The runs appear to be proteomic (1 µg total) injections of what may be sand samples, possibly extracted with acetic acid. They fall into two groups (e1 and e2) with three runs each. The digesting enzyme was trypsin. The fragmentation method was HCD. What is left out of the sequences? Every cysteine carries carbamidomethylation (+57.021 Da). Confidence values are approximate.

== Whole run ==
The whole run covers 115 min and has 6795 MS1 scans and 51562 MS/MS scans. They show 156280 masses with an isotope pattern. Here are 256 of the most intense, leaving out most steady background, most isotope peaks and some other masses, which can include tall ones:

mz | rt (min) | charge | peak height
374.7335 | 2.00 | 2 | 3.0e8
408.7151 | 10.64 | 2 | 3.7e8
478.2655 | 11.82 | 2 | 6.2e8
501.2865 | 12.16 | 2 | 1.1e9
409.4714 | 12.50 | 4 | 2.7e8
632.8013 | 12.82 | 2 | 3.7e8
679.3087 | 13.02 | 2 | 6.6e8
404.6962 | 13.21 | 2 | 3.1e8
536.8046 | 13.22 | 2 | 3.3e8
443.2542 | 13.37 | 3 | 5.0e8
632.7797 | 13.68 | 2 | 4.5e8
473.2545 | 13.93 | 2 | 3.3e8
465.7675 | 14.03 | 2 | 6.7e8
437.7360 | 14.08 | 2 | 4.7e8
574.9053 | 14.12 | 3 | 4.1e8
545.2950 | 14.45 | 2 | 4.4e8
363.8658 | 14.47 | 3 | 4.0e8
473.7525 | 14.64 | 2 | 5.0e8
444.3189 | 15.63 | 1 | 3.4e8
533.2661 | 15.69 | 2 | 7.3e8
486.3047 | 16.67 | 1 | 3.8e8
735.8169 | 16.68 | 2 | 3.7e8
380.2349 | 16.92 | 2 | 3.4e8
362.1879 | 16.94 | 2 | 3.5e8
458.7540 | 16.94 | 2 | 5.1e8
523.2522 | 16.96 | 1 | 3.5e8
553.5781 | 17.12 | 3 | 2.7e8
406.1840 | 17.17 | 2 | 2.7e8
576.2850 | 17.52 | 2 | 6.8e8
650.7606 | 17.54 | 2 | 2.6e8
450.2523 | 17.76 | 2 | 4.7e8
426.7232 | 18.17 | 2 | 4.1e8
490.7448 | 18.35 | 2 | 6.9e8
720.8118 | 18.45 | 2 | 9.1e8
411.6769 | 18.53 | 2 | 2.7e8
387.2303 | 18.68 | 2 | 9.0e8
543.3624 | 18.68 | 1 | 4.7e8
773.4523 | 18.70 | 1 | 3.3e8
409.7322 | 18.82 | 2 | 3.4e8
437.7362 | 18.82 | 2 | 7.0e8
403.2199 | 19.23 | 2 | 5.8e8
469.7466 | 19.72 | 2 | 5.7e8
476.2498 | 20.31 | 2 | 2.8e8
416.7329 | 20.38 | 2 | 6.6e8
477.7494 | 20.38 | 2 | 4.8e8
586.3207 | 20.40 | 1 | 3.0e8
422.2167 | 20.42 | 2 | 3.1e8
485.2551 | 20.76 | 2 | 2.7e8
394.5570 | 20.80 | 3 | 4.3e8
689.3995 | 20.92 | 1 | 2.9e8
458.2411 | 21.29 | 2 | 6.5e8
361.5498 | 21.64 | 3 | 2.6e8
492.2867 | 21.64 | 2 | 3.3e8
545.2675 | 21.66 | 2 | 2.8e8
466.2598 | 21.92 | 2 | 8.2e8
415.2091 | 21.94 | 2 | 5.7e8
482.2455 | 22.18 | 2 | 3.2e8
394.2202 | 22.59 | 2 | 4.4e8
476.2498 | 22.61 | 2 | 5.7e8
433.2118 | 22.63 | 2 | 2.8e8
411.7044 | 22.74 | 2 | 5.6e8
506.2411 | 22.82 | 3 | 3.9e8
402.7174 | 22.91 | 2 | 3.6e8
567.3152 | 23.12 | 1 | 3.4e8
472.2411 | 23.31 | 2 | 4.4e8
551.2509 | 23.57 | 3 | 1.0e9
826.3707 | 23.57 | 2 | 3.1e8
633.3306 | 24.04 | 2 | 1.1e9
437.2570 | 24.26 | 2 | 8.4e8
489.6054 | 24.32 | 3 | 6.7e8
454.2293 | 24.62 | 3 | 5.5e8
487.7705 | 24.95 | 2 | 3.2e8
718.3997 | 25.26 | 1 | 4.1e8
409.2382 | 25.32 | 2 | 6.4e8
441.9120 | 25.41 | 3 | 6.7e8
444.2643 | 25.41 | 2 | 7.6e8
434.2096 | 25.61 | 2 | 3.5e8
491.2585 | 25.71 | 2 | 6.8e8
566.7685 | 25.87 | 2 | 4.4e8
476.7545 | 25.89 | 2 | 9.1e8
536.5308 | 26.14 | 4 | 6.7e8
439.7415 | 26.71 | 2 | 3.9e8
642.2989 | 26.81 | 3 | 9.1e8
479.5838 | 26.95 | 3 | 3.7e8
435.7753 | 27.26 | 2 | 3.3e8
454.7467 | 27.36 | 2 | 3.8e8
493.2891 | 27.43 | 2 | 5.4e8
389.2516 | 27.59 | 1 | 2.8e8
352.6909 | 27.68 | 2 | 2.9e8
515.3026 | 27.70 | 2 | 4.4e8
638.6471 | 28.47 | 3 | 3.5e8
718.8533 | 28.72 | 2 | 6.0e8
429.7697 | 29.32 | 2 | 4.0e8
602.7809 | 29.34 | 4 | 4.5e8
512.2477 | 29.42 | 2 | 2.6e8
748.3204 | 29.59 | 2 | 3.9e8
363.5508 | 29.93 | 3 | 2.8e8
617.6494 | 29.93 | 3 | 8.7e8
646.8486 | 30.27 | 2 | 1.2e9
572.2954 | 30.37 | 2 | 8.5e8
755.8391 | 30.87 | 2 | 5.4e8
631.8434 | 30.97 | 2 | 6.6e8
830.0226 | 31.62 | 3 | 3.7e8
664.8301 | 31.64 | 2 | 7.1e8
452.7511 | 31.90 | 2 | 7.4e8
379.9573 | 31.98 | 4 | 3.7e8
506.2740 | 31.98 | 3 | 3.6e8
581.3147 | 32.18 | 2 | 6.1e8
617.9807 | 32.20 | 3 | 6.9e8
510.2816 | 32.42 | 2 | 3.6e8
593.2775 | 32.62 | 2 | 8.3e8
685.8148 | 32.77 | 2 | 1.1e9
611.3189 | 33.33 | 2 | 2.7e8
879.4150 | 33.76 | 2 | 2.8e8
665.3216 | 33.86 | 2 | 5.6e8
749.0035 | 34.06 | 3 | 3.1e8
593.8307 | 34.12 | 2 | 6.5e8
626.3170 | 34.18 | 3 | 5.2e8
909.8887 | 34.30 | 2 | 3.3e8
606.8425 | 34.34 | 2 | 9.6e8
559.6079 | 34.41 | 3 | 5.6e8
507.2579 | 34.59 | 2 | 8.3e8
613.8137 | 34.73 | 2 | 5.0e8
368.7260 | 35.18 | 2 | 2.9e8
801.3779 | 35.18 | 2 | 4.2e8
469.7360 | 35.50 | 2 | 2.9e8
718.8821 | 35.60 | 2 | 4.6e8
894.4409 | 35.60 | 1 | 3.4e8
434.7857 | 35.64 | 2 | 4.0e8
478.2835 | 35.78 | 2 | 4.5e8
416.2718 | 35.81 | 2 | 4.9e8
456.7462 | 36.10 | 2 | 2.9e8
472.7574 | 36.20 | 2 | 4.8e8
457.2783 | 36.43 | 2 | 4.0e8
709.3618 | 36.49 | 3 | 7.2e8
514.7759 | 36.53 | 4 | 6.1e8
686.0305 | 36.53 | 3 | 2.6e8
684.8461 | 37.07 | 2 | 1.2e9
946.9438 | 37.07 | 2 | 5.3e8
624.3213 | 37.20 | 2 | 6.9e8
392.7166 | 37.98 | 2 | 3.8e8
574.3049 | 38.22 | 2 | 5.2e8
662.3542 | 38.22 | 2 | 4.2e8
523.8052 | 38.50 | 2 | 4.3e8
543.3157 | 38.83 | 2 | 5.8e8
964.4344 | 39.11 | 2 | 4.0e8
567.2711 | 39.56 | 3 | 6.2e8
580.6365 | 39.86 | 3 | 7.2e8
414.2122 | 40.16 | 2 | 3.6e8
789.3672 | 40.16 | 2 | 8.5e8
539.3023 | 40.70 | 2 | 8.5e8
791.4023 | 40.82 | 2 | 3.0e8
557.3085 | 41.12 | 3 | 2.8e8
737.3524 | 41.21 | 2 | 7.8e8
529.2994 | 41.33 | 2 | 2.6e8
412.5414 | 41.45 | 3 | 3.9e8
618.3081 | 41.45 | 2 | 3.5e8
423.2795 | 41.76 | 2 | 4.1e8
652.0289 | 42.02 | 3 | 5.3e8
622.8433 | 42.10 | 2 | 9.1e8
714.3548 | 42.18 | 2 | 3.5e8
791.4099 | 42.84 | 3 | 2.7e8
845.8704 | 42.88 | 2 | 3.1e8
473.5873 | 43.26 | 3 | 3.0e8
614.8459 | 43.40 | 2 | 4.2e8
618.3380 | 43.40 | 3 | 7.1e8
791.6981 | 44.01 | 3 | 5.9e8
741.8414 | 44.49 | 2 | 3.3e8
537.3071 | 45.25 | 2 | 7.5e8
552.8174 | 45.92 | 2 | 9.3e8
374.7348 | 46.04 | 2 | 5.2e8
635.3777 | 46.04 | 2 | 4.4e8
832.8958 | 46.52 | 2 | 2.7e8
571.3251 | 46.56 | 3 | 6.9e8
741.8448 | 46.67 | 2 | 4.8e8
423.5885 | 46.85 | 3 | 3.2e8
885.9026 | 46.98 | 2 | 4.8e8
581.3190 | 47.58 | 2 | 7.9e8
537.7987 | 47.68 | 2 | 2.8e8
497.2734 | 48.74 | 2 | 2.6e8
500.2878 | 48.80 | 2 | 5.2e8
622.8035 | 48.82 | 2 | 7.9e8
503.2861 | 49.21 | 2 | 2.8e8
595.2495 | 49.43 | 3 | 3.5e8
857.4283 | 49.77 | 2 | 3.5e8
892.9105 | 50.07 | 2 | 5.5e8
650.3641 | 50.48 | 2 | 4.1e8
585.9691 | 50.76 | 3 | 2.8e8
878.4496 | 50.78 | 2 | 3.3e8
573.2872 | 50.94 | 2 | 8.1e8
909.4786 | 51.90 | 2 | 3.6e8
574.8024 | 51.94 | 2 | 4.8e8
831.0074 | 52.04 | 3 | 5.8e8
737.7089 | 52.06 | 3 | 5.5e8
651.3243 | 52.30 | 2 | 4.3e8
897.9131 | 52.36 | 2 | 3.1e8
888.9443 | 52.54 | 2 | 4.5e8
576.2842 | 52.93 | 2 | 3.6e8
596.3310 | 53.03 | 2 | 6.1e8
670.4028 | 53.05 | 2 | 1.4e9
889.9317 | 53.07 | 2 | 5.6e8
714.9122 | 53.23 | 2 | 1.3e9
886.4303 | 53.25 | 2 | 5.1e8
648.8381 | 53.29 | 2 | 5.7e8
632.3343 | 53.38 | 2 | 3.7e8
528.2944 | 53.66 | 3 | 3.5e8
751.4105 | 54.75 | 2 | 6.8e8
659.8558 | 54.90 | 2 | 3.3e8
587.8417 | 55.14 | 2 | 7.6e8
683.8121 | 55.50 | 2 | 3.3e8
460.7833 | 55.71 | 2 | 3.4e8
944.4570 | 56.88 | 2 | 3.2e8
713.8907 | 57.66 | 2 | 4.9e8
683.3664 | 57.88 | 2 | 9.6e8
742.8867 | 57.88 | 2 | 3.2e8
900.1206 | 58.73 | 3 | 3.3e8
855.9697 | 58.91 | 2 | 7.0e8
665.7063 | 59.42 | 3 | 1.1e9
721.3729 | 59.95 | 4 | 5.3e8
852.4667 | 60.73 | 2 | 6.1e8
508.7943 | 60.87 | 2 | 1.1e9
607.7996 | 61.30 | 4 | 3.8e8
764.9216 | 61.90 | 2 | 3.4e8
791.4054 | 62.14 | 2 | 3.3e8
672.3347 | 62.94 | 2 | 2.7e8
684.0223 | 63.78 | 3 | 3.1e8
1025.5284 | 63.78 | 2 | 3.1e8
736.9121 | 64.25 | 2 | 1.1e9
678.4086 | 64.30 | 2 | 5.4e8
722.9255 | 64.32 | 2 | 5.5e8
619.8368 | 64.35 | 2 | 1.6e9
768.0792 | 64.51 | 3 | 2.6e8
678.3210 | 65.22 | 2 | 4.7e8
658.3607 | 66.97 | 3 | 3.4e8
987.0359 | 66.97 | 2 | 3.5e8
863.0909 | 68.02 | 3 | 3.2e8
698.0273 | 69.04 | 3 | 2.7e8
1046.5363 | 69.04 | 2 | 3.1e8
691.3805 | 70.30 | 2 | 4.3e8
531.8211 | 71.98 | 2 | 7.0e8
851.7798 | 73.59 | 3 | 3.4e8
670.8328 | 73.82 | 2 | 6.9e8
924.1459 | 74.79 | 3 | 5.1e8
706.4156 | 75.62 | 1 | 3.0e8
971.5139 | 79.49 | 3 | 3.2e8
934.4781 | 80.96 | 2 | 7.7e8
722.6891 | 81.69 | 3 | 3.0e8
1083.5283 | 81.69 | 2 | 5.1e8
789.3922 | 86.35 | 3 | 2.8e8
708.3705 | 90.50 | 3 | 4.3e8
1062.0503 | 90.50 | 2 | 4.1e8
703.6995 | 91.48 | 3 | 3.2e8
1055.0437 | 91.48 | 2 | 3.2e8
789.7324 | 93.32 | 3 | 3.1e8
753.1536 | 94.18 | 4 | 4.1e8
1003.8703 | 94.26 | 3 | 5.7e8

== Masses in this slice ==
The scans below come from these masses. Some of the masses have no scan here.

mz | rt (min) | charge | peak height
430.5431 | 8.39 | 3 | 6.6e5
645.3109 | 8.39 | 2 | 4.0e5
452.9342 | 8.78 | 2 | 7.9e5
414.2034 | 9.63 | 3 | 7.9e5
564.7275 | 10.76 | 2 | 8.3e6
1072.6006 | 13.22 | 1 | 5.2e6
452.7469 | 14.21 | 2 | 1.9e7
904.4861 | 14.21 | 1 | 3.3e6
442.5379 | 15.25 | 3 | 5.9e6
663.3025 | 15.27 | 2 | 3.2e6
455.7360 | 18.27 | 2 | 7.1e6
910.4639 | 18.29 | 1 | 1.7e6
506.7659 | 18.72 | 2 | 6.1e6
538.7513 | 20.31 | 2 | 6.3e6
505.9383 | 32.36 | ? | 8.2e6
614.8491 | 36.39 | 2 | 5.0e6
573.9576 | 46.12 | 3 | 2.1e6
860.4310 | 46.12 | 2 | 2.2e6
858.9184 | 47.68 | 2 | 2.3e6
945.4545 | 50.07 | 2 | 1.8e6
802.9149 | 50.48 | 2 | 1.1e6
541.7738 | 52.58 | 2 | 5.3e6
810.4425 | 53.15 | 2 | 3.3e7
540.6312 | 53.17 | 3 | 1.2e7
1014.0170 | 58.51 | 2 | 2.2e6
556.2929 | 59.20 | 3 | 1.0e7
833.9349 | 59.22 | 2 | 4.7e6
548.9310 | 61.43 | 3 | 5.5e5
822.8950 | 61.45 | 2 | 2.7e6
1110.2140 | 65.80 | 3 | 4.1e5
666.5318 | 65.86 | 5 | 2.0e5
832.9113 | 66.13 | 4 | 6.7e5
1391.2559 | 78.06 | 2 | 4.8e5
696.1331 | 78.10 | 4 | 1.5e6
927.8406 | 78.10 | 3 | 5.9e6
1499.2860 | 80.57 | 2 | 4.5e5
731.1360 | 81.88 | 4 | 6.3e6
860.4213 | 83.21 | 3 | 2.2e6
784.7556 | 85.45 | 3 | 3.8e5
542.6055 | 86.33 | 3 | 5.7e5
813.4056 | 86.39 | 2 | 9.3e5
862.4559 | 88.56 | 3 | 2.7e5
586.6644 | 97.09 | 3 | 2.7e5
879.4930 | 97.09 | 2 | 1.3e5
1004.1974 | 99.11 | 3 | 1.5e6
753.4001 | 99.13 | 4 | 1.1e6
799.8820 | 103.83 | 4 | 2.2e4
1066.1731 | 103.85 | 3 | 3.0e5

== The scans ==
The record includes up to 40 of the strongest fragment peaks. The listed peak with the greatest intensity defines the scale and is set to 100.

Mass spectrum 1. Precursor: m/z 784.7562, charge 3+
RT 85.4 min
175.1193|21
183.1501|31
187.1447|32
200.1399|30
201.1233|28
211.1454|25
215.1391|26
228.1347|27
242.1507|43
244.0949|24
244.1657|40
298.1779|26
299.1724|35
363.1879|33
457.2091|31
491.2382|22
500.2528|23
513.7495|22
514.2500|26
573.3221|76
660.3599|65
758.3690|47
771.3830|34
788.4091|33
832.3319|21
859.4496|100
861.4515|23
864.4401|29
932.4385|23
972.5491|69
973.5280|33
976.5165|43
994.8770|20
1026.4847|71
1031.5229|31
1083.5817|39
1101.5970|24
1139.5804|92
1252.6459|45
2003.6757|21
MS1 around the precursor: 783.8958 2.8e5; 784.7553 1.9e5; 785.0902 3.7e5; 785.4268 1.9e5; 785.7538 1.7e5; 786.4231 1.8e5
Candidate peptides:
- YPSEHIADLLIQLAQSPLSEK - 0.99
Fragment assignments: 363.1879 y3 | 573.3221 y5 | 660.3599 y6 | 788.4091 y7 | 859.4496 y8 | 972.5491 y9 | 457.2091 b8^2+ | 1026.4847 b9 | 513.7495 b9^2+ | 1139.5804 b10 | 1252.6459 b11 | 771.3830 y7-NH3 | 1083.5817 y10-NH3 | 183.1501 int PL-CO | 201.1233 int LS | 211.1454 int PL | 242.1507 int IQ | 298.1779 int SPL | 514.2500 b9^2+ isotope

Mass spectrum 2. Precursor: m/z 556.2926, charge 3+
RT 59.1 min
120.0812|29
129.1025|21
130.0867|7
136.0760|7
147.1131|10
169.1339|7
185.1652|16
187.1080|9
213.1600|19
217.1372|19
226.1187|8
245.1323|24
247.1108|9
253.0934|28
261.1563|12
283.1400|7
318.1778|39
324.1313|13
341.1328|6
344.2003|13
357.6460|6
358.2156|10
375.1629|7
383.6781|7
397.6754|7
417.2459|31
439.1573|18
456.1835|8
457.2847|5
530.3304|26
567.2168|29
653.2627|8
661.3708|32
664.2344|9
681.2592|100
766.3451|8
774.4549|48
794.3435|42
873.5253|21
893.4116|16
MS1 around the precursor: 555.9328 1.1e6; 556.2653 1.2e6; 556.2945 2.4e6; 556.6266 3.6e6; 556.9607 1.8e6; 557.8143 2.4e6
Candidate peptides:
- DHADQNIVIMLVGNK - 0.99
Fragment assignments: 147.1131 y1 | 261.1563 y2 | 318.1778 y3 | 417.2459 y4 | 530.3304 y5 | 661.3708 y6 | 774.4549 y7 | 873.5253 y8 | 253.0934 b2 | 324.1313 b3 | 439.1573 b4 | 567.2168 b5 | 681.2592 b6 | 341.1328 b6^2+ | 794.3435 b7 | 397.6754 b7^2+ | 893.4116 b8 | 129.1025 y1-H2O | 130.0867 y1-NH3 | 664.2344 b6-NH3 | 653.2627 a6 | 766.3451 a7 | 185.1652 int IV-CO | 213.1600 int IV | 217.1372 int IM-CO | 245.1323 int IM | 344.2003 int VIM | 358.2156 int IML | 457.2847 int IVIM

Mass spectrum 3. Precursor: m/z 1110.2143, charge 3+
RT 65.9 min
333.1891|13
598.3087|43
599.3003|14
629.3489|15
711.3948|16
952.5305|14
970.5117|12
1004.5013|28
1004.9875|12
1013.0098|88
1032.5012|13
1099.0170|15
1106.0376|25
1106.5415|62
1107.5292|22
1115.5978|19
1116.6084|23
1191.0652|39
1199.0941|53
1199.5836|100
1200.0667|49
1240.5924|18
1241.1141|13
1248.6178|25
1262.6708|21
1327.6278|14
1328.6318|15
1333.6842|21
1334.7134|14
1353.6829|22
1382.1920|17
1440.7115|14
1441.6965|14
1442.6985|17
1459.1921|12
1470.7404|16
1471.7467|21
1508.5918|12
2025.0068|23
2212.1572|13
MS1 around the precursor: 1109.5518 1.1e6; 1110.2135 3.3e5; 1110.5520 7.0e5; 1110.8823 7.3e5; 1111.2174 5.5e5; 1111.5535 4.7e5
Candidate peptides:
- VDYSTGPIVWGEPGTNGQHAFYQLIHQGTR - 0.90
Fragment assignments: 333.1891 y3 | 598.3087 y5 | 711.3948 y6 | 952.5305 y8 | 1115.5978 y9 | 1262.6708 y10 | 1333.6842 y11 | 1470.7404 y12 | 2025.0068 y18 | 1013.0098 y18^2+ | 1106.0376 y20^2+ | 1199.0941 y21^2+ | 1248.6178 y22^2+ | 1353.6829 y24^2+ | 1382.1920 y25^2+ | 1107.5292 b21^2+ | 1004.5013 y18-NH3^2+ | 1099.0170 b21-NH3^2+ | 1106.5415 y20^2+ isotope | 1116.6084 y9 isotope | 1471.7467 y12 isotope

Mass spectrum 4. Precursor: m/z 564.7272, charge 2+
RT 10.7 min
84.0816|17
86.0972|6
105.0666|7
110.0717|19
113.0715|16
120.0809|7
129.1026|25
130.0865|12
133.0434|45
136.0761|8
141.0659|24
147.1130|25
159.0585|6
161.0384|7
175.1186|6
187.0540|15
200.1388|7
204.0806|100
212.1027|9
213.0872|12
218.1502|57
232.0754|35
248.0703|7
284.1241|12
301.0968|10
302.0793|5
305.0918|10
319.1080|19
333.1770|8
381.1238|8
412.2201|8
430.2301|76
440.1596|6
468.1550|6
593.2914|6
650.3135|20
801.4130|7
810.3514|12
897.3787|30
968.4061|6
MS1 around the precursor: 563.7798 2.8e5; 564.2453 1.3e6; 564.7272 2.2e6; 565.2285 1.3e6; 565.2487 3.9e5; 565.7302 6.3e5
Candidate peptides:
- CASCGYPDAK - 0.99
Fragment assignments: 147.1130 y1 | 218.1502 y2 | 333.1770 y3 | 430.2301 y4 | 593.2914 y5 | 650.3135 y6 | 810.3514 y7 | 897.3787 y8 | 232.0754 b2 | 319.1080 b3 | 129.1026 y1-H2O | 130.0865 y1-NH3 | 200.1388 y2-H2O | 412.2201 y4-H2O | 301.0968 b3-H2O | 133.0434 a1 | 204.0806 a2 | 213.0872 int PD | 248.0703 int SC | 284.1241 int PDA | 305.0918 int SCG | 381.1238 int CGY | 468.1550 int SCGY | 84.0816 Imm-K-NH3 | 136.0761 Imm-Y

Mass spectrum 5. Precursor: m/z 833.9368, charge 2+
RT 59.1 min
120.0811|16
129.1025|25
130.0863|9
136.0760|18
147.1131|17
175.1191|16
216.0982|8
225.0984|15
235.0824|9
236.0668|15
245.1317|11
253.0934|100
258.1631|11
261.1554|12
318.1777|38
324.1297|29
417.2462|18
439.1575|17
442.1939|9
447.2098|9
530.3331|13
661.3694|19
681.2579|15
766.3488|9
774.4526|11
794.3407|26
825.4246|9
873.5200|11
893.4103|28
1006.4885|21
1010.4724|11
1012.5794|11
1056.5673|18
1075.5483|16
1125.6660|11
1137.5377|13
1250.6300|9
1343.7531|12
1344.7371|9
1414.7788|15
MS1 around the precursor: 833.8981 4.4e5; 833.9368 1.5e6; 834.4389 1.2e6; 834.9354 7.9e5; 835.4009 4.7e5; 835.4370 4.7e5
The same neutral mass as scan 2, in a different charge state and at about the same time. The peaks in common include that scan's y1, y2, y3, y4, y5, y6, y7 and y8.
Candidate peptides:
- DHADQNIVIMLVGNK - 0.99
Fragment assignments: 147.1131 y1 | 261.1554 y2 | 318.1777 y3 | 417.2462 y4 | 530.3331 y5 | 661.3694 y6 | 774.4526 y7 | 873.5200 y8 | 1343.7531 y12 | 1414.7788 y13 | 253.0934 b2 | 324.1297 b3 | 439.1575 b4 | 681.2579 b6 | 794.3407 b7 | 893.4103 b8 | 447.2098 b8^2+ | 1006.4885 b9 | 1137.5377 b10 | 1250.6300 b11 | 129.1025 y1-H2O | 130.0863 y1-NH3 | 235.0824 b2-H2O | 225.0984 a2 | 766.3488 a7 | 825.4246 precursor-NH3^2+ | 245.1317 int IM

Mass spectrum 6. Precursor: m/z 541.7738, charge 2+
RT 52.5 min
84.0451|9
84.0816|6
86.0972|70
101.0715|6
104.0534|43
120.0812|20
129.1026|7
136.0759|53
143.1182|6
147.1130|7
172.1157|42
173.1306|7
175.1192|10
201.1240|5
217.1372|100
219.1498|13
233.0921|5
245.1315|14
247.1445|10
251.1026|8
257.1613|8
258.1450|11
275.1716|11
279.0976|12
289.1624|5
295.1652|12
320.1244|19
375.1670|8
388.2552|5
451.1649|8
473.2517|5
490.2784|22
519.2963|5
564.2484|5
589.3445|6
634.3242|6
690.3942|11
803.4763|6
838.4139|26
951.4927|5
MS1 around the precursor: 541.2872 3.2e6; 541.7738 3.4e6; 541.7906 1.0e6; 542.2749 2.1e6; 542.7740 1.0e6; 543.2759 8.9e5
Candidate peptides:
- MIGFDMIQK - 0.99
Fragment assignments: 147.1130 y1 | 275.1716 y2 | 388.2552 y3 | 519.2963 y4 | 634.3242 y5 | 838.4139 y7 | 951.4927 y8 | 245.1315 b2 | 564.2484 b5 | 129.1026 y1-H2O | 257.1613 y2-H2O | 258.1450 y2-NH3 | 217.1372 a2 | 320.1244 int GFD | 451.1649 int GFDM | 84.0451 Imm-Q-NH3 | 84.0816 Imm-K-NH3 | 86.0972 Imm-L/I | 101.0715 Imm-Q | 104.0534 Imm-M | 120.0812 Imm-F

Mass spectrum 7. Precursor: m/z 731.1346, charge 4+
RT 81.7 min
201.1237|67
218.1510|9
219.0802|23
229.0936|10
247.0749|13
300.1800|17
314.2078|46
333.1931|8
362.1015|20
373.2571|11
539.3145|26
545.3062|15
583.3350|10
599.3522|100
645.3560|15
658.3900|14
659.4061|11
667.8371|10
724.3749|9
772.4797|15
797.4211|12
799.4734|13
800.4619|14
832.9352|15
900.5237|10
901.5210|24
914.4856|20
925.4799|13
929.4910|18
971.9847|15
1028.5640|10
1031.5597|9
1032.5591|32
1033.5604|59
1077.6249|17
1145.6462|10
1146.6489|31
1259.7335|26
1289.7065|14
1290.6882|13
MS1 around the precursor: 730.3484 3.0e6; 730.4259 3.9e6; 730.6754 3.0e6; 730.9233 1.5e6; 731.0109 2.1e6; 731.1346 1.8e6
Candidate peptides:
- KPIFWQEVFDNNIPDPNAVIHIWK with an M+1 precursor - 0.50
- KPIFWQEVFDNN(deam)IPDPNAVIHIWK - 0.20
- KPIFWQEVFDN(deam)NIPDPNAVIHIWK - 0.20
Fragment assignments for the leading candidate: 333.1931 y2 | 583.3350 y4 | 1077.6249 y9 | 539.3145 y9^2+ | 1289.7065 y11 | 645.3560 y11^2+ | 929.4910 b7 | 1028.5640 b8 | 925.4799 b23^3+

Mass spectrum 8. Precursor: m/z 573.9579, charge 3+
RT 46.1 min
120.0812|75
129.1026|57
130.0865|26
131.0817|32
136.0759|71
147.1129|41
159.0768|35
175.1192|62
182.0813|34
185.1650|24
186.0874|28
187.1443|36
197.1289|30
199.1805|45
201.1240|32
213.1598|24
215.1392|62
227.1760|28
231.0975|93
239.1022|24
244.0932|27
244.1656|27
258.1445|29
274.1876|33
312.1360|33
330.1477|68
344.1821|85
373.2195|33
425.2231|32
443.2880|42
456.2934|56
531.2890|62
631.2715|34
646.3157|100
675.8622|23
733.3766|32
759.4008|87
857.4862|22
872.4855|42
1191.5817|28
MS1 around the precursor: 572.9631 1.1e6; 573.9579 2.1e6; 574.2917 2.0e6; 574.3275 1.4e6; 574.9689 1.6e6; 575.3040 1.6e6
Candidate peptides:
- PYSEATAQLIDQEVR - 0.90
Fragment assignments: 175.1192 y1 | 274.1876 y2 | 531.2890 y4 | 646.3157 y5 | 759.4008 y6 | 872.4855 y7 | 330.1477 b3-H2O | 631.2715 b6-H2O | 136.0759 Imm-Y

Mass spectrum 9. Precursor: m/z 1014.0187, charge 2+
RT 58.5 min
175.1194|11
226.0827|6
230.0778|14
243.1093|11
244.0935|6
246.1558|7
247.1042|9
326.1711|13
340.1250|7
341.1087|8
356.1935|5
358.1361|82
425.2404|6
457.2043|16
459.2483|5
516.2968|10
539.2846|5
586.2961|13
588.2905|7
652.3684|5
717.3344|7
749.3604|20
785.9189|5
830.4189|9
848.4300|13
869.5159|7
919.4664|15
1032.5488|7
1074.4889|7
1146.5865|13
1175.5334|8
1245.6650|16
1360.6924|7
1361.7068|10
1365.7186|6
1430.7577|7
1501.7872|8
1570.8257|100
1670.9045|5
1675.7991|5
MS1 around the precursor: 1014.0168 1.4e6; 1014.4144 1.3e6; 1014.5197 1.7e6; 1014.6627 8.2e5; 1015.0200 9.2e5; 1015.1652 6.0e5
Candidate peptides:
- NDQVPLDVNLAVYGGPEAR - 0.99
Fragment assignments: 175.1194 y1 | 246.1558 y2 | 586.2961 y6 | 749.3604 y7 | 848.4300 y8 | 919.4664 y9 | 1032.5488 y10 | 1146.5865 y11 | 1245.6650 y12 | 1360.6924 y13 | 1570.8257 y15 | 785.9189 y15^2+ | 230.0778 b2 | 358.1361 b3 | 457.2043 b4 | 830.4189 y8-H2O | 340.1250 b3-H2O | 341.1087 b3-NH3 | 244.0935 int DQ | 326.1711 int PLD | 425.2404 int VPLD | 539.2846 int PLDVN | 652.3684 int PLDVNL | 1361.7068 y13 isotope

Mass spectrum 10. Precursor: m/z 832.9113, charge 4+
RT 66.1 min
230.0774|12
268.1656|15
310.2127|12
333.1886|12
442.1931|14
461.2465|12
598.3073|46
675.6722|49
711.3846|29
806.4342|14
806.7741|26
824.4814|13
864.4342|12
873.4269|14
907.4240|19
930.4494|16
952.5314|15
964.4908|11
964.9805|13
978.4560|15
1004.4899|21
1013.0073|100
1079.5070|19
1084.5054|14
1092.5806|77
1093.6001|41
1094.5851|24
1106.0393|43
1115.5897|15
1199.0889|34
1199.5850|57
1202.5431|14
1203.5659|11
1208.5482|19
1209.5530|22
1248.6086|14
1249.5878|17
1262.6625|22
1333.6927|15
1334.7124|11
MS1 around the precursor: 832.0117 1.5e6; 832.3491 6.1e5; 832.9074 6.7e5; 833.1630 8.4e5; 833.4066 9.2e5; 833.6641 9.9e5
Same neutral mass as scan 3, in a different charge state and at about the same time. Recurring here: that scan's y8, y9, y10, y11, y18^2+, y20^2+, y21^2+ and y22^2+.
Candidate peptides:
- VDYSTGPIVWGEPGTNGQHAFYQLIHQGTR - 0.90
Fragment assignments: 333.1886 y3 | 461.2465 y4 | 598.3073 y5 | 711.3846 y6 | 824.4814 y7 | 952.5314 y8 | 1115.5897 y9 | 1262.6625 y10 | 1333.6927 y11 | 964.4908 y17^2+ | 1013.0073 y18^2+ | 675.6722 y18^3+ | 1106.0393 y20^2+ | 1199.0889 y21^2+ | 1248.6086 y22^2+ | 1004.4899 y18-NH3^2+ | 268.1656 int GPI | 310.2127 int PIV | 1199.5850 y21^2+ isotope

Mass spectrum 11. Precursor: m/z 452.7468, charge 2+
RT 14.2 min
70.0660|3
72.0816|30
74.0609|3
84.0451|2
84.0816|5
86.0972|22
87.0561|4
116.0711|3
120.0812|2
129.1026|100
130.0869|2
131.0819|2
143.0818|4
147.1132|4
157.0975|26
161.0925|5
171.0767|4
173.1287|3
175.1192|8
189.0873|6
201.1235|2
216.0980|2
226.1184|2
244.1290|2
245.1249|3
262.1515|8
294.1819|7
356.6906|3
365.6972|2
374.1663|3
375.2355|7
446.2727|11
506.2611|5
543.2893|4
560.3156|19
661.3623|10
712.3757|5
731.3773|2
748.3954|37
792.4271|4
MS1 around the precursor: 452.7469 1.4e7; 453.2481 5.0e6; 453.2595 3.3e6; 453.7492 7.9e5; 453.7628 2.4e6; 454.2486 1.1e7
Candidate peptides:
- GVSTNALSR - 0.99
Fragment assignments: 175.1192 y1 | 262.1515 y2 | 375.2355 y3 | 446.2727 y4 | 560.3156 y5 | 661.3623 y6 | 748.3954 y7 | 157.0975 b2 | 244.1290 b3 | 245.1249 y2-NH3 | 543.2893 y5-NH3 | 365.6972 y7-H2O^2+ | 226.1184 b3-H2O | 129.1026 a2 | 161.0925 int ST-CO | 171.0767 int ST-H2O | 173.1287 int LS-CO | 189.0873 int ST | 201.1235 int LS | 216.0980 int TN | 374.1663 int STNA | 72.0816 Imm-V | 74.0609 Imm-T | 86.0972 Imm-L/I | 87.0561 Imm-N

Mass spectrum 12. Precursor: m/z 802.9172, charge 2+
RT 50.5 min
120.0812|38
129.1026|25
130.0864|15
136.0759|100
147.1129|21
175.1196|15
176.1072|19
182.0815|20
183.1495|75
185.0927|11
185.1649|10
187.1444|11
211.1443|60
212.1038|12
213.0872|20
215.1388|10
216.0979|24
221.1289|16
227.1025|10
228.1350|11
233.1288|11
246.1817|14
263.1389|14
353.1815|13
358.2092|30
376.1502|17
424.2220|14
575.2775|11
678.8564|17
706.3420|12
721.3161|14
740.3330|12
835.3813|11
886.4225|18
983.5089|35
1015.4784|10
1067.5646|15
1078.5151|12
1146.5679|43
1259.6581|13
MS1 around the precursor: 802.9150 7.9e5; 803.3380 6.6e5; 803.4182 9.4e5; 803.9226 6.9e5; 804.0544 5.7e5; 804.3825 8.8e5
Candidate peptides:
- FTPLYGTSTDIYVK - 0.90
Fragment assignments: 147.1129 y1 | 246.1817 y2 | 983.5089 y9 | 1146.5679 y10 | 1259.6581 y11 | 678.8564 y12^2+ | 129.1026 y1-H2O | 130.0864 y1-NH3 | 221.1289 a2 | 120.0812 Imm-F | 136.0759 Imm-Y

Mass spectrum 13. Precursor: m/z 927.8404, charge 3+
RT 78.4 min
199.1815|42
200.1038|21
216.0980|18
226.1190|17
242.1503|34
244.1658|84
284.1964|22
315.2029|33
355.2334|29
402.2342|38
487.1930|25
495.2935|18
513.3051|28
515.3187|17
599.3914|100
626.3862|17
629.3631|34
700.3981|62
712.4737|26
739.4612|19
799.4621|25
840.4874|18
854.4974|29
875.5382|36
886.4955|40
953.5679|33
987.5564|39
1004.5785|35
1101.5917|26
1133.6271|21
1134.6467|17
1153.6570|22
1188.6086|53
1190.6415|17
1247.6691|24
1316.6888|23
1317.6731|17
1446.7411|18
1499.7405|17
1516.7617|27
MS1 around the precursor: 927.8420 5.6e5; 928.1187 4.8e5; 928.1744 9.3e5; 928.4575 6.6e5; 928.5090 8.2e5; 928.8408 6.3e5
Candidate peptides:
- LLGALSALDVAQIAEQSNTSVANLSAPK - 0.99
Fragment assignments: 244.1658 y2 | 315.2029 y3 | 402.2342 y4 | 515.3187 y5 | 629.3631 y6 | 700.3981 y7 | 799.4621 y8 | 886.4955 y9 | 987.5564 y10 | 1101.5917 y11 | 1188.6086 y12 | 1316.6888 y13 | 1516.7617 y15 | 284.1964 b3 | 355.2334 b4 | 626.3862 b7 | 739.4612 b8 | 854.4974 b9 | 953.5679 b10 | 1499.7405 y15-NH3 | 1134.6467 b12-H2O | 199.1815 a2 | 200.1038 int AQ | 216.0980 int QS | 242.1503 int QI

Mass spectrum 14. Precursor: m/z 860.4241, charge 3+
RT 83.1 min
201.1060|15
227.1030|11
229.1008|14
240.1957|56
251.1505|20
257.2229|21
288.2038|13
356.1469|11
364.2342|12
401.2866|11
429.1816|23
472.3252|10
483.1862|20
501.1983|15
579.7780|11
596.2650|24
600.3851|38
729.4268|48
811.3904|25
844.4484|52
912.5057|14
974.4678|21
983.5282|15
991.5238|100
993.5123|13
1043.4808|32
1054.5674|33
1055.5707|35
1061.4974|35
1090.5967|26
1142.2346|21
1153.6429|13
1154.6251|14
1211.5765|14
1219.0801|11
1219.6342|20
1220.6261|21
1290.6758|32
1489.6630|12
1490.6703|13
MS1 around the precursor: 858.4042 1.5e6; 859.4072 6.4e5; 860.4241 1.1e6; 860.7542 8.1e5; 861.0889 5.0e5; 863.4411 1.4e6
Candidate peptides:
- IHLTGSSDYSPMAEVFDEGAALLR - 0.99
Fragment assignments: 288.2038 y2 | 401.2866 y3 | 472.3252 y4 | 600.3851 y6 | 729.4268 y7 | 844.4484 y8 | 991.5238 y9 | 1090.5967 y10 | 1219.6342 y11 | 1290.6758 y12 | 251.1505 b2 | 364.2342 b3 | 811.3904 b8 | 974.4678 b9 | 1061.4974 b10 | 579.7780 b11^2+ | 1489.6630 b14 | 1043.4808 b10-H2O | 201.1060 int PM-CO | 229.1008 int PM | 429.1816 int PMAE | 1490.6703 b14 isotope

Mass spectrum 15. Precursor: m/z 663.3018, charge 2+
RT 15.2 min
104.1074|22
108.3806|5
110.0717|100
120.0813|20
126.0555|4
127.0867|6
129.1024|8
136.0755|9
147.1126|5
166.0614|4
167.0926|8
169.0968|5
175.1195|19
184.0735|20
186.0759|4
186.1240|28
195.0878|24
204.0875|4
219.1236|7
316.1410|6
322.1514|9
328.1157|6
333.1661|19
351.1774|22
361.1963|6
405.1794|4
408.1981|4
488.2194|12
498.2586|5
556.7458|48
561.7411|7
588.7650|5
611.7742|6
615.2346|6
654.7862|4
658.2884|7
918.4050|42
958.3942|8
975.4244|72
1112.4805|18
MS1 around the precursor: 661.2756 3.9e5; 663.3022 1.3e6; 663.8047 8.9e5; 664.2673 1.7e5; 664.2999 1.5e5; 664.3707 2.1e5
Candidate peptides:
- NVHGPYCHWR - 0.99
Fragment assignments: 175.1195 y1 | 361.1963 y2 | 498.2586 y3 | 658.2884 y4 | 918.4050 y6 | 975.4244 y7 | 488.2194 y7^2+ | 1112.4805 y8 | 556.7458 y8^2+ | 351.1774 b3 | 408.1981 b4 | 958.3942 y7-NH3 | 333.1661 b3-H2O | 186.1240 a2 | 654.7862 precursor-NH3^2+ | 167.0926 int HG-CO | 195.0878 int HG | 110.0717 Imm-H | 136.0755 Imm-Y

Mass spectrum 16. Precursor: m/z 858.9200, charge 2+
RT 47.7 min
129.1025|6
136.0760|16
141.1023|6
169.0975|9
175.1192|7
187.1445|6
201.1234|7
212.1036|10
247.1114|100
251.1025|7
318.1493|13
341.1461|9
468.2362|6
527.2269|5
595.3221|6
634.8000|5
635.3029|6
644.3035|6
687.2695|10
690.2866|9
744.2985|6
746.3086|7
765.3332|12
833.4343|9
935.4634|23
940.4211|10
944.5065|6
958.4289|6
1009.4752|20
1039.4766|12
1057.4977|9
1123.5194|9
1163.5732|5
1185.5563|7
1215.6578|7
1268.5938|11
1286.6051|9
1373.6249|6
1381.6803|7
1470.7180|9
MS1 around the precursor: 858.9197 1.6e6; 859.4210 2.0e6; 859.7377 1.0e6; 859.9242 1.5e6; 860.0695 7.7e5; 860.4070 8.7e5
Candidate peptides:
- EYEHQGITVQTIAPM - 0.99
Fragment assignments: 247.1114 y2 | 318.1493 y3 | 687.2695 b5 | 744.2985 b6 | 958.4289 b8 | 1057.4977 b9 | 1185.5563 b10 | 1286.6051 b11 | 1470.7180 b13 | 940.4211 b8-H2O | 1268.5938 b11-H2O | 634.8000 b11-H2O^2+ | 1381.6803 b12-H2O | 141.1023 int AP-CO | 169.0975 int AP | 201.1234 int TV | 136.0760 Imm-Y | 635.3029 b11-H2O^2+ isotope

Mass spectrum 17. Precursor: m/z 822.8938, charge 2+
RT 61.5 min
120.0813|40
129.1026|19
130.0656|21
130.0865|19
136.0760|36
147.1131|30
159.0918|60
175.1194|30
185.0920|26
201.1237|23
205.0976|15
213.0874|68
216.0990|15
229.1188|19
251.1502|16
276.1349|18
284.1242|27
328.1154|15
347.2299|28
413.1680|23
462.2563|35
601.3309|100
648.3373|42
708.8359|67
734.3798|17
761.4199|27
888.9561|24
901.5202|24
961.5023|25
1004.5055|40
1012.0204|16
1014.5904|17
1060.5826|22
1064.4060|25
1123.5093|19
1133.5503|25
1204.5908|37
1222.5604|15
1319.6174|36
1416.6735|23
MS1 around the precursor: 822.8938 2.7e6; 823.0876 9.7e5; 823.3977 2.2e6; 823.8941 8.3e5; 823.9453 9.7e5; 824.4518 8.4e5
Candidate peptides:
- IDPDAENELWDSIK - 0.99
Fragment assignments: 147.1131 y1 | 347.2299 y3 | 462.2563 y4 | 648.3373 y5 | 761.4199 y6 | 1004.5055 y8 | 1133.5503 y9 | 1204.5908 y10 | 1319.6174 y11 | 1416.6735 y12 | 708.8359 y12^2+ | 229.1188 b2 | 129.1026 y1-H2O | 130.0865 y1-NH3 | 201.1237 a2 | 185.0920 int DP-CO | 213.0874 int DP | 284.1242 int PDA | 328.1154 int DPD | 413.1680 int PDAE | 159.0918 Imm-W

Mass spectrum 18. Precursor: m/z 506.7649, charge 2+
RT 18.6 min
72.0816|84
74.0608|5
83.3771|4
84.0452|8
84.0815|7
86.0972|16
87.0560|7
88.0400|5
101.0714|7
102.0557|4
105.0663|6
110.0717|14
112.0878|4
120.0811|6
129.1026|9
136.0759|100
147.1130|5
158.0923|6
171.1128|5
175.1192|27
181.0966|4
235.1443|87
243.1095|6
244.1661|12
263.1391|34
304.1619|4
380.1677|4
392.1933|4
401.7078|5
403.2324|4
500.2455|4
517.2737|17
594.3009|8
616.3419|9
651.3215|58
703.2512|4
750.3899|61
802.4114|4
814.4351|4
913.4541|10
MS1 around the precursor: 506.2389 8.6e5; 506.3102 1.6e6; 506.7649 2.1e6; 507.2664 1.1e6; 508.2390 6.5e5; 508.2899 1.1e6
Candidate peptides:
- VYVGGQYAR - 0.99
Fragment assignments: 175.1192 y1 | 594.3009 y5 | 651.3215 y6 | 750.3899 y7 | 913.4541 y8 | 263.1391 b2 | 158.0923 y1-NH3 | 392.1933 y3-NH3 | 235.1443 a2 | 72.0816 Imm-V | 84.0452 Imm-Q-NH3 | 101.0714 Imm-Q | 112.0878 Imm-R-NH3 | 136.0759 Imm-Y
Probable co-eluting peptide: NQHYCPTVNVER (3+, m/z 506.24): 243.1095 b2 | 304.1619 y2 | 380.1677 b3 | 403.2324 y3 | 517.2737 y4 | 616.3419 y5

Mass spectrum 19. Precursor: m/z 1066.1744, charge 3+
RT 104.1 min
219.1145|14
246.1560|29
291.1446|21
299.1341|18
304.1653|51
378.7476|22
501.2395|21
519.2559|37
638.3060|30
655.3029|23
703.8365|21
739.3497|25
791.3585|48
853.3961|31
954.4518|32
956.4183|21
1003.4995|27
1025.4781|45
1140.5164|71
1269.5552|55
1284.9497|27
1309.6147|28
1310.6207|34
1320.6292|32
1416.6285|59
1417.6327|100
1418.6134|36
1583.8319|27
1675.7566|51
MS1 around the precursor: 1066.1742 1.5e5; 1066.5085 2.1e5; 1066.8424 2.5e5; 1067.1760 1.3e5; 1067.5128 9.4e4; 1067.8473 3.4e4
Candidate peptides:
- GFVAGSPSNTYIDIVSTAFEDATNTMNFAR - 0.90
Fragment assignments: 246.1560 y2 | 638.3060 y5 | 739.3497 y6 | 853.3961 y7 | 954.4518 y8 | 1025.4781 y9 | 1140.5164 y10 | 1269.5552 y11 | 1416.6285 y12 | 1675.7566 y15 | 304.1653 b3 | 519.2559 b6 | 1309.6147 b13 | 501.2395 b6-H2O | 219.1145 int AF | 299.1341 int PSN | 1310.6207 b13 isotope | 1417.6327 y12 isotope

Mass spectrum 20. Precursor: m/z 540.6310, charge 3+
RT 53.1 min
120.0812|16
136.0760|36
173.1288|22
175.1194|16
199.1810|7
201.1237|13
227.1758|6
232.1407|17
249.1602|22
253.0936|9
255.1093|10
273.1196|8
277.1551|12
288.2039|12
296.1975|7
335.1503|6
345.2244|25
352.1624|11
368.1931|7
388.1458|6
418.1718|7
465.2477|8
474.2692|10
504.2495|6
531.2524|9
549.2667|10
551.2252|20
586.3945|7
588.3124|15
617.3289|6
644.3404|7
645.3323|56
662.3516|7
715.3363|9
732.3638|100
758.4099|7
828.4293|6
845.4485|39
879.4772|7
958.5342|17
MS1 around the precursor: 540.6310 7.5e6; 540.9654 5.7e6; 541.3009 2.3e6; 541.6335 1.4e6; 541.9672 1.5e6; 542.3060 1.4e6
Candidate peptides:
- LYANSILLSGNEIGR - 0.99
Fragment assignments: 175.1194 y1 | 232.1407 y2 | 345.2244 y3 | 474.2692 y4 | 588.3124 y5 | 645.3323 y6 | 732.3638 y7 | 845.4485 y8 | 958.5342 y9 | 277.1551 b2 | 549.2667 b5 | 662.3516 b6 | 715.3363 y7-NH3 | 828.4293 y8-NH3 | 531.2524 b5-H2O | 644.3404 b6-H2O | 758.4099 b7-NH3 | 249.1602 a2 | 173.1288 int SI-CO | 199.1810 int IL-CO | 201.1237 int SI | 227.1758 int IL | 255.1093 int ANS-H2O | 273.1196 int ANS | 388.1458 int SGNE | 136.0760 Imm-Y

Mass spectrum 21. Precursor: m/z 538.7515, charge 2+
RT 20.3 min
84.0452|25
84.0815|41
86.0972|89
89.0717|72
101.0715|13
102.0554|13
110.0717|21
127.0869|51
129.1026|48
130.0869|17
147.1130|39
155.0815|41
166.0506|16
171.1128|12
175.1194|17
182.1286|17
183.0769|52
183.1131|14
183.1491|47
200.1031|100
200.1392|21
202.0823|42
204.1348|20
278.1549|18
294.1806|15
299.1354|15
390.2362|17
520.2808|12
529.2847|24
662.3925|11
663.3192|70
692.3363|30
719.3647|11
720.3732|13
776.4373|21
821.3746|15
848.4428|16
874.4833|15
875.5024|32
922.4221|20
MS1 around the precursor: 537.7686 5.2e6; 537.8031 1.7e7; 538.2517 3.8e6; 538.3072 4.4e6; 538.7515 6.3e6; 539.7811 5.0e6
Candidate peptides:
- GPTEGDELMK - 0.99
Fragment assignments: 147.1130 y1 | 278.1549 y2 | 520.2808 y4 | 692.3363 y6 | 821.3746 y7 | 922.4221 y8 | 155.0815 b2 | 129.1026 y1-H2O | 130.0869 y1-NH3 | 127.0869 a2 | 84.0452 Imm-E-H2O | 84.0815 Imm-K-NH3 | 86.0972 Imm-L/I | 102.0554 Imm-E

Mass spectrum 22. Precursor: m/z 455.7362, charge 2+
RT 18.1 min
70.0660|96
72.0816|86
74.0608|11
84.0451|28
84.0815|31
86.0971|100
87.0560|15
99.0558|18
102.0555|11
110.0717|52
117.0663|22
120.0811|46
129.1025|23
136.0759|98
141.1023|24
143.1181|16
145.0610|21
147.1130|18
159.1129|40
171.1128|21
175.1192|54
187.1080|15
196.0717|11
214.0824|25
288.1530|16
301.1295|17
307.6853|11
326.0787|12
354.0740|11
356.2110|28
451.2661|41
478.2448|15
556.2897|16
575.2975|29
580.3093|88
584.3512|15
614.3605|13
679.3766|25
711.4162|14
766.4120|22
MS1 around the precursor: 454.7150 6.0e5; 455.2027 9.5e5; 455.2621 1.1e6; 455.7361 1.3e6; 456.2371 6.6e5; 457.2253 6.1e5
Candidate peptides:
- GSSVEYIR - 0.99
Fragment assignments: 175.1192 y1 | 451.2661 y3 | 580.3093 y4 | 679.3766 y5 | 766.4120 y6 | 145.0610 b2 | 214.0824 b3-H2O | 117.0663 a2 | 159.1129 int SV-CO | 187.1080 int SV | 72.0816 Imm-V | 84.0451 Imm-E-H2O | 86.0971 Imm-L/I | 102.0555 Imm-E | 136.0759 Imm-Y

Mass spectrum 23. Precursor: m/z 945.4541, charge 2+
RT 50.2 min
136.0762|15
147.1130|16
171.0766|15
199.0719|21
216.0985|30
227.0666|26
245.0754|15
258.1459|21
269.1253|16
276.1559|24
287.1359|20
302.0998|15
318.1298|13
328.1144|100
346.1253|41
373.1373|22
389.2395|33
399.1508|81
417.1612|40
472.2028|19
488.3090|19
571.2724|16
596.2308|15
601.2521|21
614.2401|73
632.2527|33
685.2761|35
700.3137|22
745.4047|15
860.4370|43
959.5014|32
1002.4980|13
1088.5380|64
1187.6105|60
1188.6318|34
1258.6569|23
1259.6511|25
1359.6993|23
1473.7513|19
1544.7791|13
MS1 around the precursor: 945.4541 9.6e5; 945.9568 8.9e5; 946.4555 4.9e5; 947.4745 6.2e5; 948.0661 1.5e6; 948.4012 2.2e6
Candidate peptides:
- (ac)-SDTANTAVEVDEQVIEK - 0.99
Fragment assignments: 147.1130 y1 | 276.1559 y2 | 389.2395 y3 | 488.3090 y4 | 745.4047 y6 | 860.4370 y7 | 959.5014 y8 | 1088.5380 y9 | 1187.6105 y10 | 1258.6569 y11 | 1359.6993 y12 | 1473.7513 y13 | 1544.7791 y14 | 245.0754 b2 | 346.1253 b3 | 417.1612 b4 | 632.2527 b6 | 258.1459 y2-H2O | 227.0666 b2-H2O | 328.1144 b3-H2O | 399.1508 b4-H2O | 614.2401 b6-H2O | 685.2761 b7-H2O | 318.1298 a3 | 216.0985 int NT | 269.1253 int TAN-H2O | 287.1359 int TAN | 373.1373 int DEQ | 472.2028 int VDEQ | 1259.6511 y11 isotope

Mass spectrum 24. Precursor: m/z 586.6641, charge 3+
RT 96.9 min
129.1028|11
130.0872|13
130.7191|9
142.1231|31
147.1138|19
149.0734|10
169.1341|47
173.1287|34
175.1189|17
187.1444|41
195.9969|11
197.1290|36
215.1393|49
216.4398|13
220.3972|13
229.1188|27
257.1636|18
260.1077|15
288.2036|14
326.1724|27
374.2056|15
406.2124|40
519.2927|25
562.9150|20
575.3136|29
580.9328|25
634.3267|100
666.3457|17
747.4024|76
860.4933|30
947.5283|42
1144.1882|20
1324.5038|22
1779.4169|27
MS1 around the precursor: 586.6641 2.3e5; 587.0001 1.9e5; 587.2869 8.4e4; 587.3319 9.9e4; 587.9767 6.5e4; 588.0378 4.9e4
Candidate peptides:
- LTPVESALSLLDLMQK - 0.99
Fragment assignments: 147.1138 y1 | 406.2124 y3 | 519.2927 y4 | 634.3267 y5 | 747.4024 y6 | 374.2056 y6^2+ | 860.4933 y7 | 947.5283 y8 | 215.1393 b2 | 129.1028 y1-H2O | 130.0872 y1-NH3 | 257.1636 y2-H2O | 197.1290 b2-H2O | 187.1444 a2 | 229.1188 int VE | 260.1077 int MQ | 326.1724 int PVE

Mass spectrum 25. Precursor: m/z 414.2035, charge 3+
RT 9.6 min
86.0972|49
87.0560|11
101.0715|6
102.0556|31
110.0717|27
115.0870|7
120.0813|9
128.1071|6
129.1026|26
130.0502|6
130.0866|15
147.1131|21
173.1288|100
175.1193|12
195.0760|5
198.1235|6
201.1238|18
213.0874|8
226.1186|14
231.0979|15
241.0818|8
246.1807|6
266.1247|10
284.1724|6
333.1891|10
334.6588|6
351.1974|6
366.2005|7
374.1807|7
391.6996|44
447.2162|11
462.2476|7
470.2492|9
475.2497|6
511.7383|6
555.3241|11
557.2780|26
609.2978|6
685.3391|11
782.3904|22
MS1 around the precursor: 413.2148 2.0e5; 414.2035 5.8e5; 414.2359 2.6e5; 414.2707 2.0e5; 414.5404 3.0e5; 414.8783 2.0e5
Candidate peptides:
- SLEEPQSHASR - 0.99
Fragment assignments: 175.1193 y1 | 333.1891 y3 | 470.2492 y4 | 557.2780 y5 | 685.3391 y6 | 782.3904 y7 | 391.6996 y7^2+ | 201.1238 b2 | 334.6588 y6-NH3^2+ | 447.2162 y8-H2O^2+ | 511.7383 y9-H2O^2+ | 173.1288 a2 | 198.1235 int PQ-CO | 226.1186 int PQ | 86.0972 Imm-L/I | 101.0715 Imm-Q | 102.0556 Imm-E | 110.0717 Imm-H

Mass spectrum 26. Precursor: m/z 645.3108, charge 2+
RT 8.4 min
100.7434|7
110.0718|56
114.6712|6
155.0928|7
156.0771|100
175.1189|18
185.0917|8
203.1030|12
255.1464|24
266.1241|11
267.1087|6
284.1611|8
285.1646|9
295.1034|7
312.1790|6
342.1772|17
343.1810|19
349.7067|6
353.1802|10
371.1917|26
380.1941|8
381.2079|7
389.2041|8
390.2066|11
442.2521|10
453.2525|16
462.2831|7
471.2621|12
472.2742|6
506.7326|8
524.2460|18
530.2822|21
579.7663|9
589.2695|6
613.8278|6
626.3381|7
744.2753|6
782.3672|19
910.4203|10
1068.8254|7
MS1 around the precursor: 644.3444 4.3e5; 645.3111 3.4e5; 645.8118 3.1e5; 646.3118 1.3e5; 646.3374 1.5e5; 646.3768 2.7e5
Candidate peptides:
- IEHQHDFAHR - 0.99
Fragment assignments: 175.1189 y1 | 312.1790 y2 | 530.2822 y4 | 782.3672 y6 | 910.4203 y7 | 524.2460 y8^2+ | 380.1941 b3 | 579.7663 y9-H2O^2+ | 110.0718 Imm-H

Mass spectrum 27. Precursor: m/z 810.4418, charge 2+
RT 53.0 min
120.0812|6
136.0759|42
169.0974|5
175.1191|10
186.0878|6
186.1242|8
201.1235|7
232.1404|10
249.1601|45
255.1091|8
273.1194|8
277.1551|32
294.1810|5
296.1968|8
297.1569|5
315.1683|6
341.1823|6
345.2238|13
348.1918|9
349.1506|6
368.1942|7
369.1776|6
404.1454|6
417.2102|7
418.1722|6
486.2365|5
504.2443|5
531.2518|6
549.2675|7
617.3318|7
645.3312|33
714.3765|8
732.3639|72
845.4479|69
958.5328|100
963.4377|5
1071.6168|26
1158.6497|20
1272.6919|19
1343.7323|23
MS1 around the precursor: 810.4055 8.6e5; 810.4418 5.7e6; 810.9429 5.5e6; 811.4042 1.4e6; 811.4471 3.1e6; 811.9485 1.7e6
The same neutral mass as scan 20, in a different charge state and at about the same time. The peaks in common include that scan's b5, y1, y2, y3, y6, y7, y8 and y9.
Candidate peptides:
- LYANSILLSGNEIGR - 0.99
Fragment assignments: 175.1191 y1 | 232.1404 y2 | 345.2238 y3 | 645.3312 y6 | 732.3639 y7 | 845.4479 y8 | 958.5328 y9 | 1071.6168 y10 | 1158.6497 y11 | 1272.6919 y12 | 1343.7323 y13 | 277.1551 b2 | 348.1918 b3 | 549.2675 b5 | 531.2518 b5-H2O | 249.1601 a2 | 186.0878 int AN | 201.1235 int SI | 255.1091 int ANS-H2O | 273.1194 int ANS | 297.1569 int NSI-H2O | 315.1683 int NSI | 349.1506 int YAN | 136.0759 Imm-Y

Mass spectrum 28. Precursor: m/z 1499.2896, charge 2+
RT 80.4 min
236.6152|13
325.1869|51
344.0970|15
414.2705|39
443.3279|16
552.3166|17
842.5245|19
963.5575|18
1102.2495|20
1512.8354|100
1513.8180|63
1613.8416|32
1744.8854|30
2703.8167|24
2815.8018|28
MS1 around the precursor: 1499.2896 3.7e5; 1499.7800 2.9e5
Candidate peptides:
- TVSVPVQLNENAMTPSDEELTTLLGPLK with an M+1 precursor - 0.55
Fragment assignments: 414.2705 y4 | 842.5245 y8 | 1613.8416 y15 | 1744.8854 y16

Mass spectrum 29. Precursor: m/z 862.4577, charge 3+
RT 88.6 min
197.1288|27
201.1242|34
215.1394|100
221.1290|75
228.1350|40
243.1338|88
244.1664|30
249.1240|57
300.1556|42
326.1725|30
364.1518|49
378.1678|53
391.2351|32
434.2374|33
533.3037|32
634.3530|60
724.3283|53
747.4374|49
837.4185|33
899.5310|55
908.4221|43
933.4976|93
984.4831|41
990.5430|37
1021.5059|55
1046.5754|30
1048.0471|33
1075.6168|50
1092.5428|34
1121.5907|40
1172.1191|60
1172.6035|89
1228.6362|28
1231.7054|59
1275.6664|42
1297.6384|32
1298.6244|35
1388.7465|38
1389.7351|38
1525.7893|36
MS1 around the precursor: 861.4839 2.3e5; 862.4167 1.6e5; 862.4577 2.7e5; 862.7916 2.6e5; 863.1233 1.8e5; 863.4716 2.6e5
Candidate peptides:
- IETFDIVLEHLNDIGELTVGTTR - 0.99
Fragment assignments: 434.2374 y4 | 533.3037 y5 | 634.3530 y6 | 747.4374 y7 | 933.4976 y9 | 1046.5754 y10 | 1275.6664 y12 | 1388.7465 y13 | 1525.7893 y14 | 990.5430 y18^2+ | 1048.0471 y19^2+ | 1121.5907 y20^2+ | 1172.1191 y21^2+ | 243.1338 b2 | 326.1725 b3-H2O | 215.1394 a2 | 201.1242 int TV | 221.1290 int TF-CO | 228.1350 int LN | 249.1240 int TF | 300.1556 int IGE | 364.1518 int TFD | 378.1678 int ETF

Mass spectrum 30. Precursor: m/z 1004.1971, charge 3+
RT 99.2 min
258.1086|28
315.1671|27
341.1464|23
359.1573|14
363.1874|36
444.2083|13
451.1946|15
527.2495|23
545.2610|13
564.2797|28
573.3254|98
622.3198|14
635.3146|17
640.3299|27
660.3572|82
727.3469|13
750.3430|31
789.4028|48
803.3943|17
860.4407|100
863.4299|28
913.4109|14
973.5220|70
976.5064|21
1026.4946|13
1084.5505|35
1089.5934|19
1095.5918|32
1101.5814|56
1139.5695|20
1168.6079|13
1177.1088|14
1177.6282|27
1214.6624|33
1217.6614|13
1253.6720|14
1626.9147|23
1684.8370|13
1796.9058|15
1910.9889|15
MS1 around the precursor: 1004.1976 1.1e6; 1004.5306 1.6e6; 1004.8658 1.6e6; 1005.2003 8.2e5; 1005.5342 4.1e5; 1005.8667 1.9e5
Relative to scan 1, this peptide measures about 658.32 Da heavier. Recurring here: that scan's y3, y5 and y6.
Candidate peptides:
- SVQETLYPSEHIADLLIQLAQ(deam)SPLSEK - 0.99
Fragment assignments: 363.1874 y3 | 573.3254 y5 | 660.3572 y6 | 789.4028 y7 | 860.4407 y8 | 973.5220 y9 | 1101.5814 y10 | 1214.6624 y11 | 1626.9147 y15 | 1095.5918 y20^2+ | 1177.1088 y21^2+ | 315.1671 b3 | 444.2083 b4 | 545.2610 b5 | 1796.9058 b16 | 1084.5505 y10-NH3 | 1168.6079 y21-NH3^2+ | 527.2495 b5-H2O | 640.3299 b6-H2O | 803.3943 b7-H2O | 258.1086 int QE | 341.1464 int QET-H2O | 359.1573 int QET | 451.1946 int PSEH | 564.2797 int PSEHI | 635.3146 int PSEHIA

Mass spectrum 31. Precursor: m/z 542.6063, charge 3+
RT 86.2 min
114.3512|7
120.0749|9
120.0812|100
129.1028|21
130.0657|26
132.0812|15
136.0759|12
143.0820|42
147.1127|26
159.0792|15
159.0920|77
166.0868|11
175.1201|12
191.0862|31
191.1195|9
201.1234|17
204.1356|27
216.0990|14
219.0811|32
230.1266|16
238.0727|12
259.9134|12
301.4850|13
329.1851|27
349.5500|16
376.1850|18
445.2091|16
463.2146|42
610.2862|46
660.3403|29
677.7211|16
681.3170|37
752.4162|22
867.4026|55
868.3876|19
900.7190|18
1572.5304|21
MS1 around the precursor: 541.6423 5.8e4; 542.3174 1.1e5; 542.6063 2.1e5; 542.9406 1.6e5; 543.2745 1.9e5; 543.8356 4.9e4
Candidate peptides:
- SMLTNLVWAFSGDGK - 0.99
Fragment assignments: 147.1127 y1 | 204.1356 y2 | 376.1850 y4 | 463.2146 y5 | 610.2862 y6 | 681.3170 y7 | 867.4026 y8 | 219.0811 b2 | 660.3403 b6 | 129.1028 y1-H2O | 445.2091 y5-H2O | 191.0862 a2 | 216.0990 int TN | 329.1851 int LTN | 120.0812 Imm-F | 159.0920 Imm-W

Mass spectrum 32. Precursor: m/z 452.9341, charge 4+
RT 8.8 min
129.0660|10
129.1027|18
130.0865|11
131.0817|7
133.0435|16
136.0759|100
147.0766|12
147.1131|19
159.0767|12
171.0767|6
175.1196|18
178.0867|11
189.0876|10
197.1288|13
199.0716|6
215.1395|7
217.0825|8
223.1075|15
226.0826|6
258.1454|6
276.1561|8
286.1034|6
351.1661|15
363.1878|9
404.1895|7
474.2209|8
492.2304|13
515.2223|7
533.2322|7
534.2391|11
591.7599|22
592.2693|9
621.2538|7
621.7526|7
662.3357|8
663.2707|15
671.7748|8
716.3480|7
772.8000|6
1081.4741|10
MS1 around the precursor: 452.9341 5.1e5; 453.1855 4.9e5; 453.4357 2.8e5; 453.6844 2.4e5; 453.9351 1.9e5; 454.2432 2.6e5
Candidate peptides: no peptide assigned

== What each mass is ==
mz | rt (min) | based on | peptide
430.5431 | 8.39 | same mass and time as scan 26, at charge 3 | IEHQHDFAHR
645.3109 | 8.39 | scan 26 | IEHQHDFAHR
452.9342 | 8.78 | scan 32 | no label
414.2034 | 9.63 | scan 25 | SLEEPQSHASR
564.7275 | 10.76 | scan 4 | CASCGYPDAK
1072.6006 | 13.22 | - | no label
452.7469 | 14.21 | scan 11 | GVSTNALSR
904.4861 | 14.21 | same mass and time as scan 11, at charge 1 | GVSTNALSR
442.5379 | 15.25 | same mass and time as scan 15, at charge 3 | NVHGPYCHWR
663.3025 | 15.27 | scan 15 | NVHGPYCHWR
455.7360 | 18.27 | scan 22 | GSSVEYIR
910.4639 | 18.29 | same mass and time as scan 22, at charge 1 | GSSVEYIR
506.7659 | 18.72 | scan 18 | VYVGGQYAR
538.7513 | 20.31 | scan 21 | GPTEGDELMK
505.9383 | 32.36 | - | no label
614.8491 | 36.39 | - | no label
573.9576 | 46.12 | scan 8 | PYSEATAQLIDQEVR
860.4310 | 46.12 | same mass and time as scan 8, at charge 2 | PYSEATAQLIDQEVR
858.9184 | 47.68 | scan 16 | EYEHQGITVQTIAPM
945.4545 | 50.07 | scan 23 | (ac)-SDTANTAVEVDEQVIEK
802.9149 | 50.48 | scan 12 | FTPLYGTSTDIYVK
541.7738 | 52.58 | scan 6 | MIGFDMIQK
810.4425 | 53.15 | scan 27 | LYANSILLSGNEIGR
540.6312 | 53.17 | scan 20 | LYANSILLSGNEIGR
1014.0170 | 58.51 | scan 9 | NDQVPLDVNLAVYGGPEAR
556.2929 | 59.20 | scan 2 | DHADQNIVIMLVGNK
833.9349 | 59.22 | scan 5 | DHADQNIVIMLVGNK
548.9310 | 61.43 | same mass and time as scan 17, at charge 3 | IDPDAENELWDSIK
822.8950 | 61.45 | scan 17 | IDPDAENELWDSIK
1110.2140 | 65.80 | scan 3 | VDYSTGPIVWGEPGTNGQHAFYQLIHQGTR
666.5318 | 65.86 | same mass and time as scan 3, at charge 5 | VDYSTGPIVWGEPGTNGQHAFYQLIHQGTR
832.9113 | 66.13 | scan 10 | VDYSTGPIVWGEPGTNGQHAFYQLIHQGTR
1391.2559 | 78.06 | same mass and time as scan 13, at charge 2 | LLGALSALDVAQIAEQSNTSVANLSAPK
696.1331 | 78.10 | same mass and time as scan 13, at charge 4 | LLGALSALDVAQIAEQSNTSVANLSAPK
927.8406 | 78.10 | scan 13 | LLGALSALDVAQIAEQSNTSVANLSAPK
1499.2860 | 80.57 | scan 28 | TVSVPVQLNENAMTPSDEELTTLLGPLK with an M+1 precursor (uncertain)
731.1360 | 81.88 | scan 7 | KPIFWQEVFDNNIPDPNAVIHIWK with an M+1 precursor (modification uncertain)
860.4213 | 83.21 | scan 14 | IHLTGSSDYSPMAEVFDEGAALLR
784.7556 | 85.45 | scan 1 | YPSEHIADLLIQLAQSPLSEK
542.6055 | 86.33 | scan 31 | SMLTNLVWAFSGDGK
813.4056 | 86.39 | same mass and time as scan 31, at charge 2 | SMLTNLVWAFSGDGK
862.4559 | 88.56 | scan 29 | IETFDIVLEHLNDIGELTVGTTR
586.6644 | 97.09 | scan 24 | LTPVESALSLLDLMQK
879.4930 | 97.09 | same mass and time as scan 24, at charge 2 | LTPVESALSLLDLMQK
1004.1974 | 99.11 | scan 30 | SVQETLYPSEHIADLLIQLAQ(deam)SPLSEK
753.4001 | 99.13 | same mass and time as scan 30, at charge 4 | SVQETLYPSEHIADLLIQLAQ(deam)SPLSEK
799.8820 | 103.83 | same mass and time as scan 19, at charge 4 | GFVAGSPSNTYIDIVSTAFEDATNTMNFAR
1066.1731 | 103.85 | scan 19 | GFVAGSPSNTYIDIVSTAFEDATNTMNFAR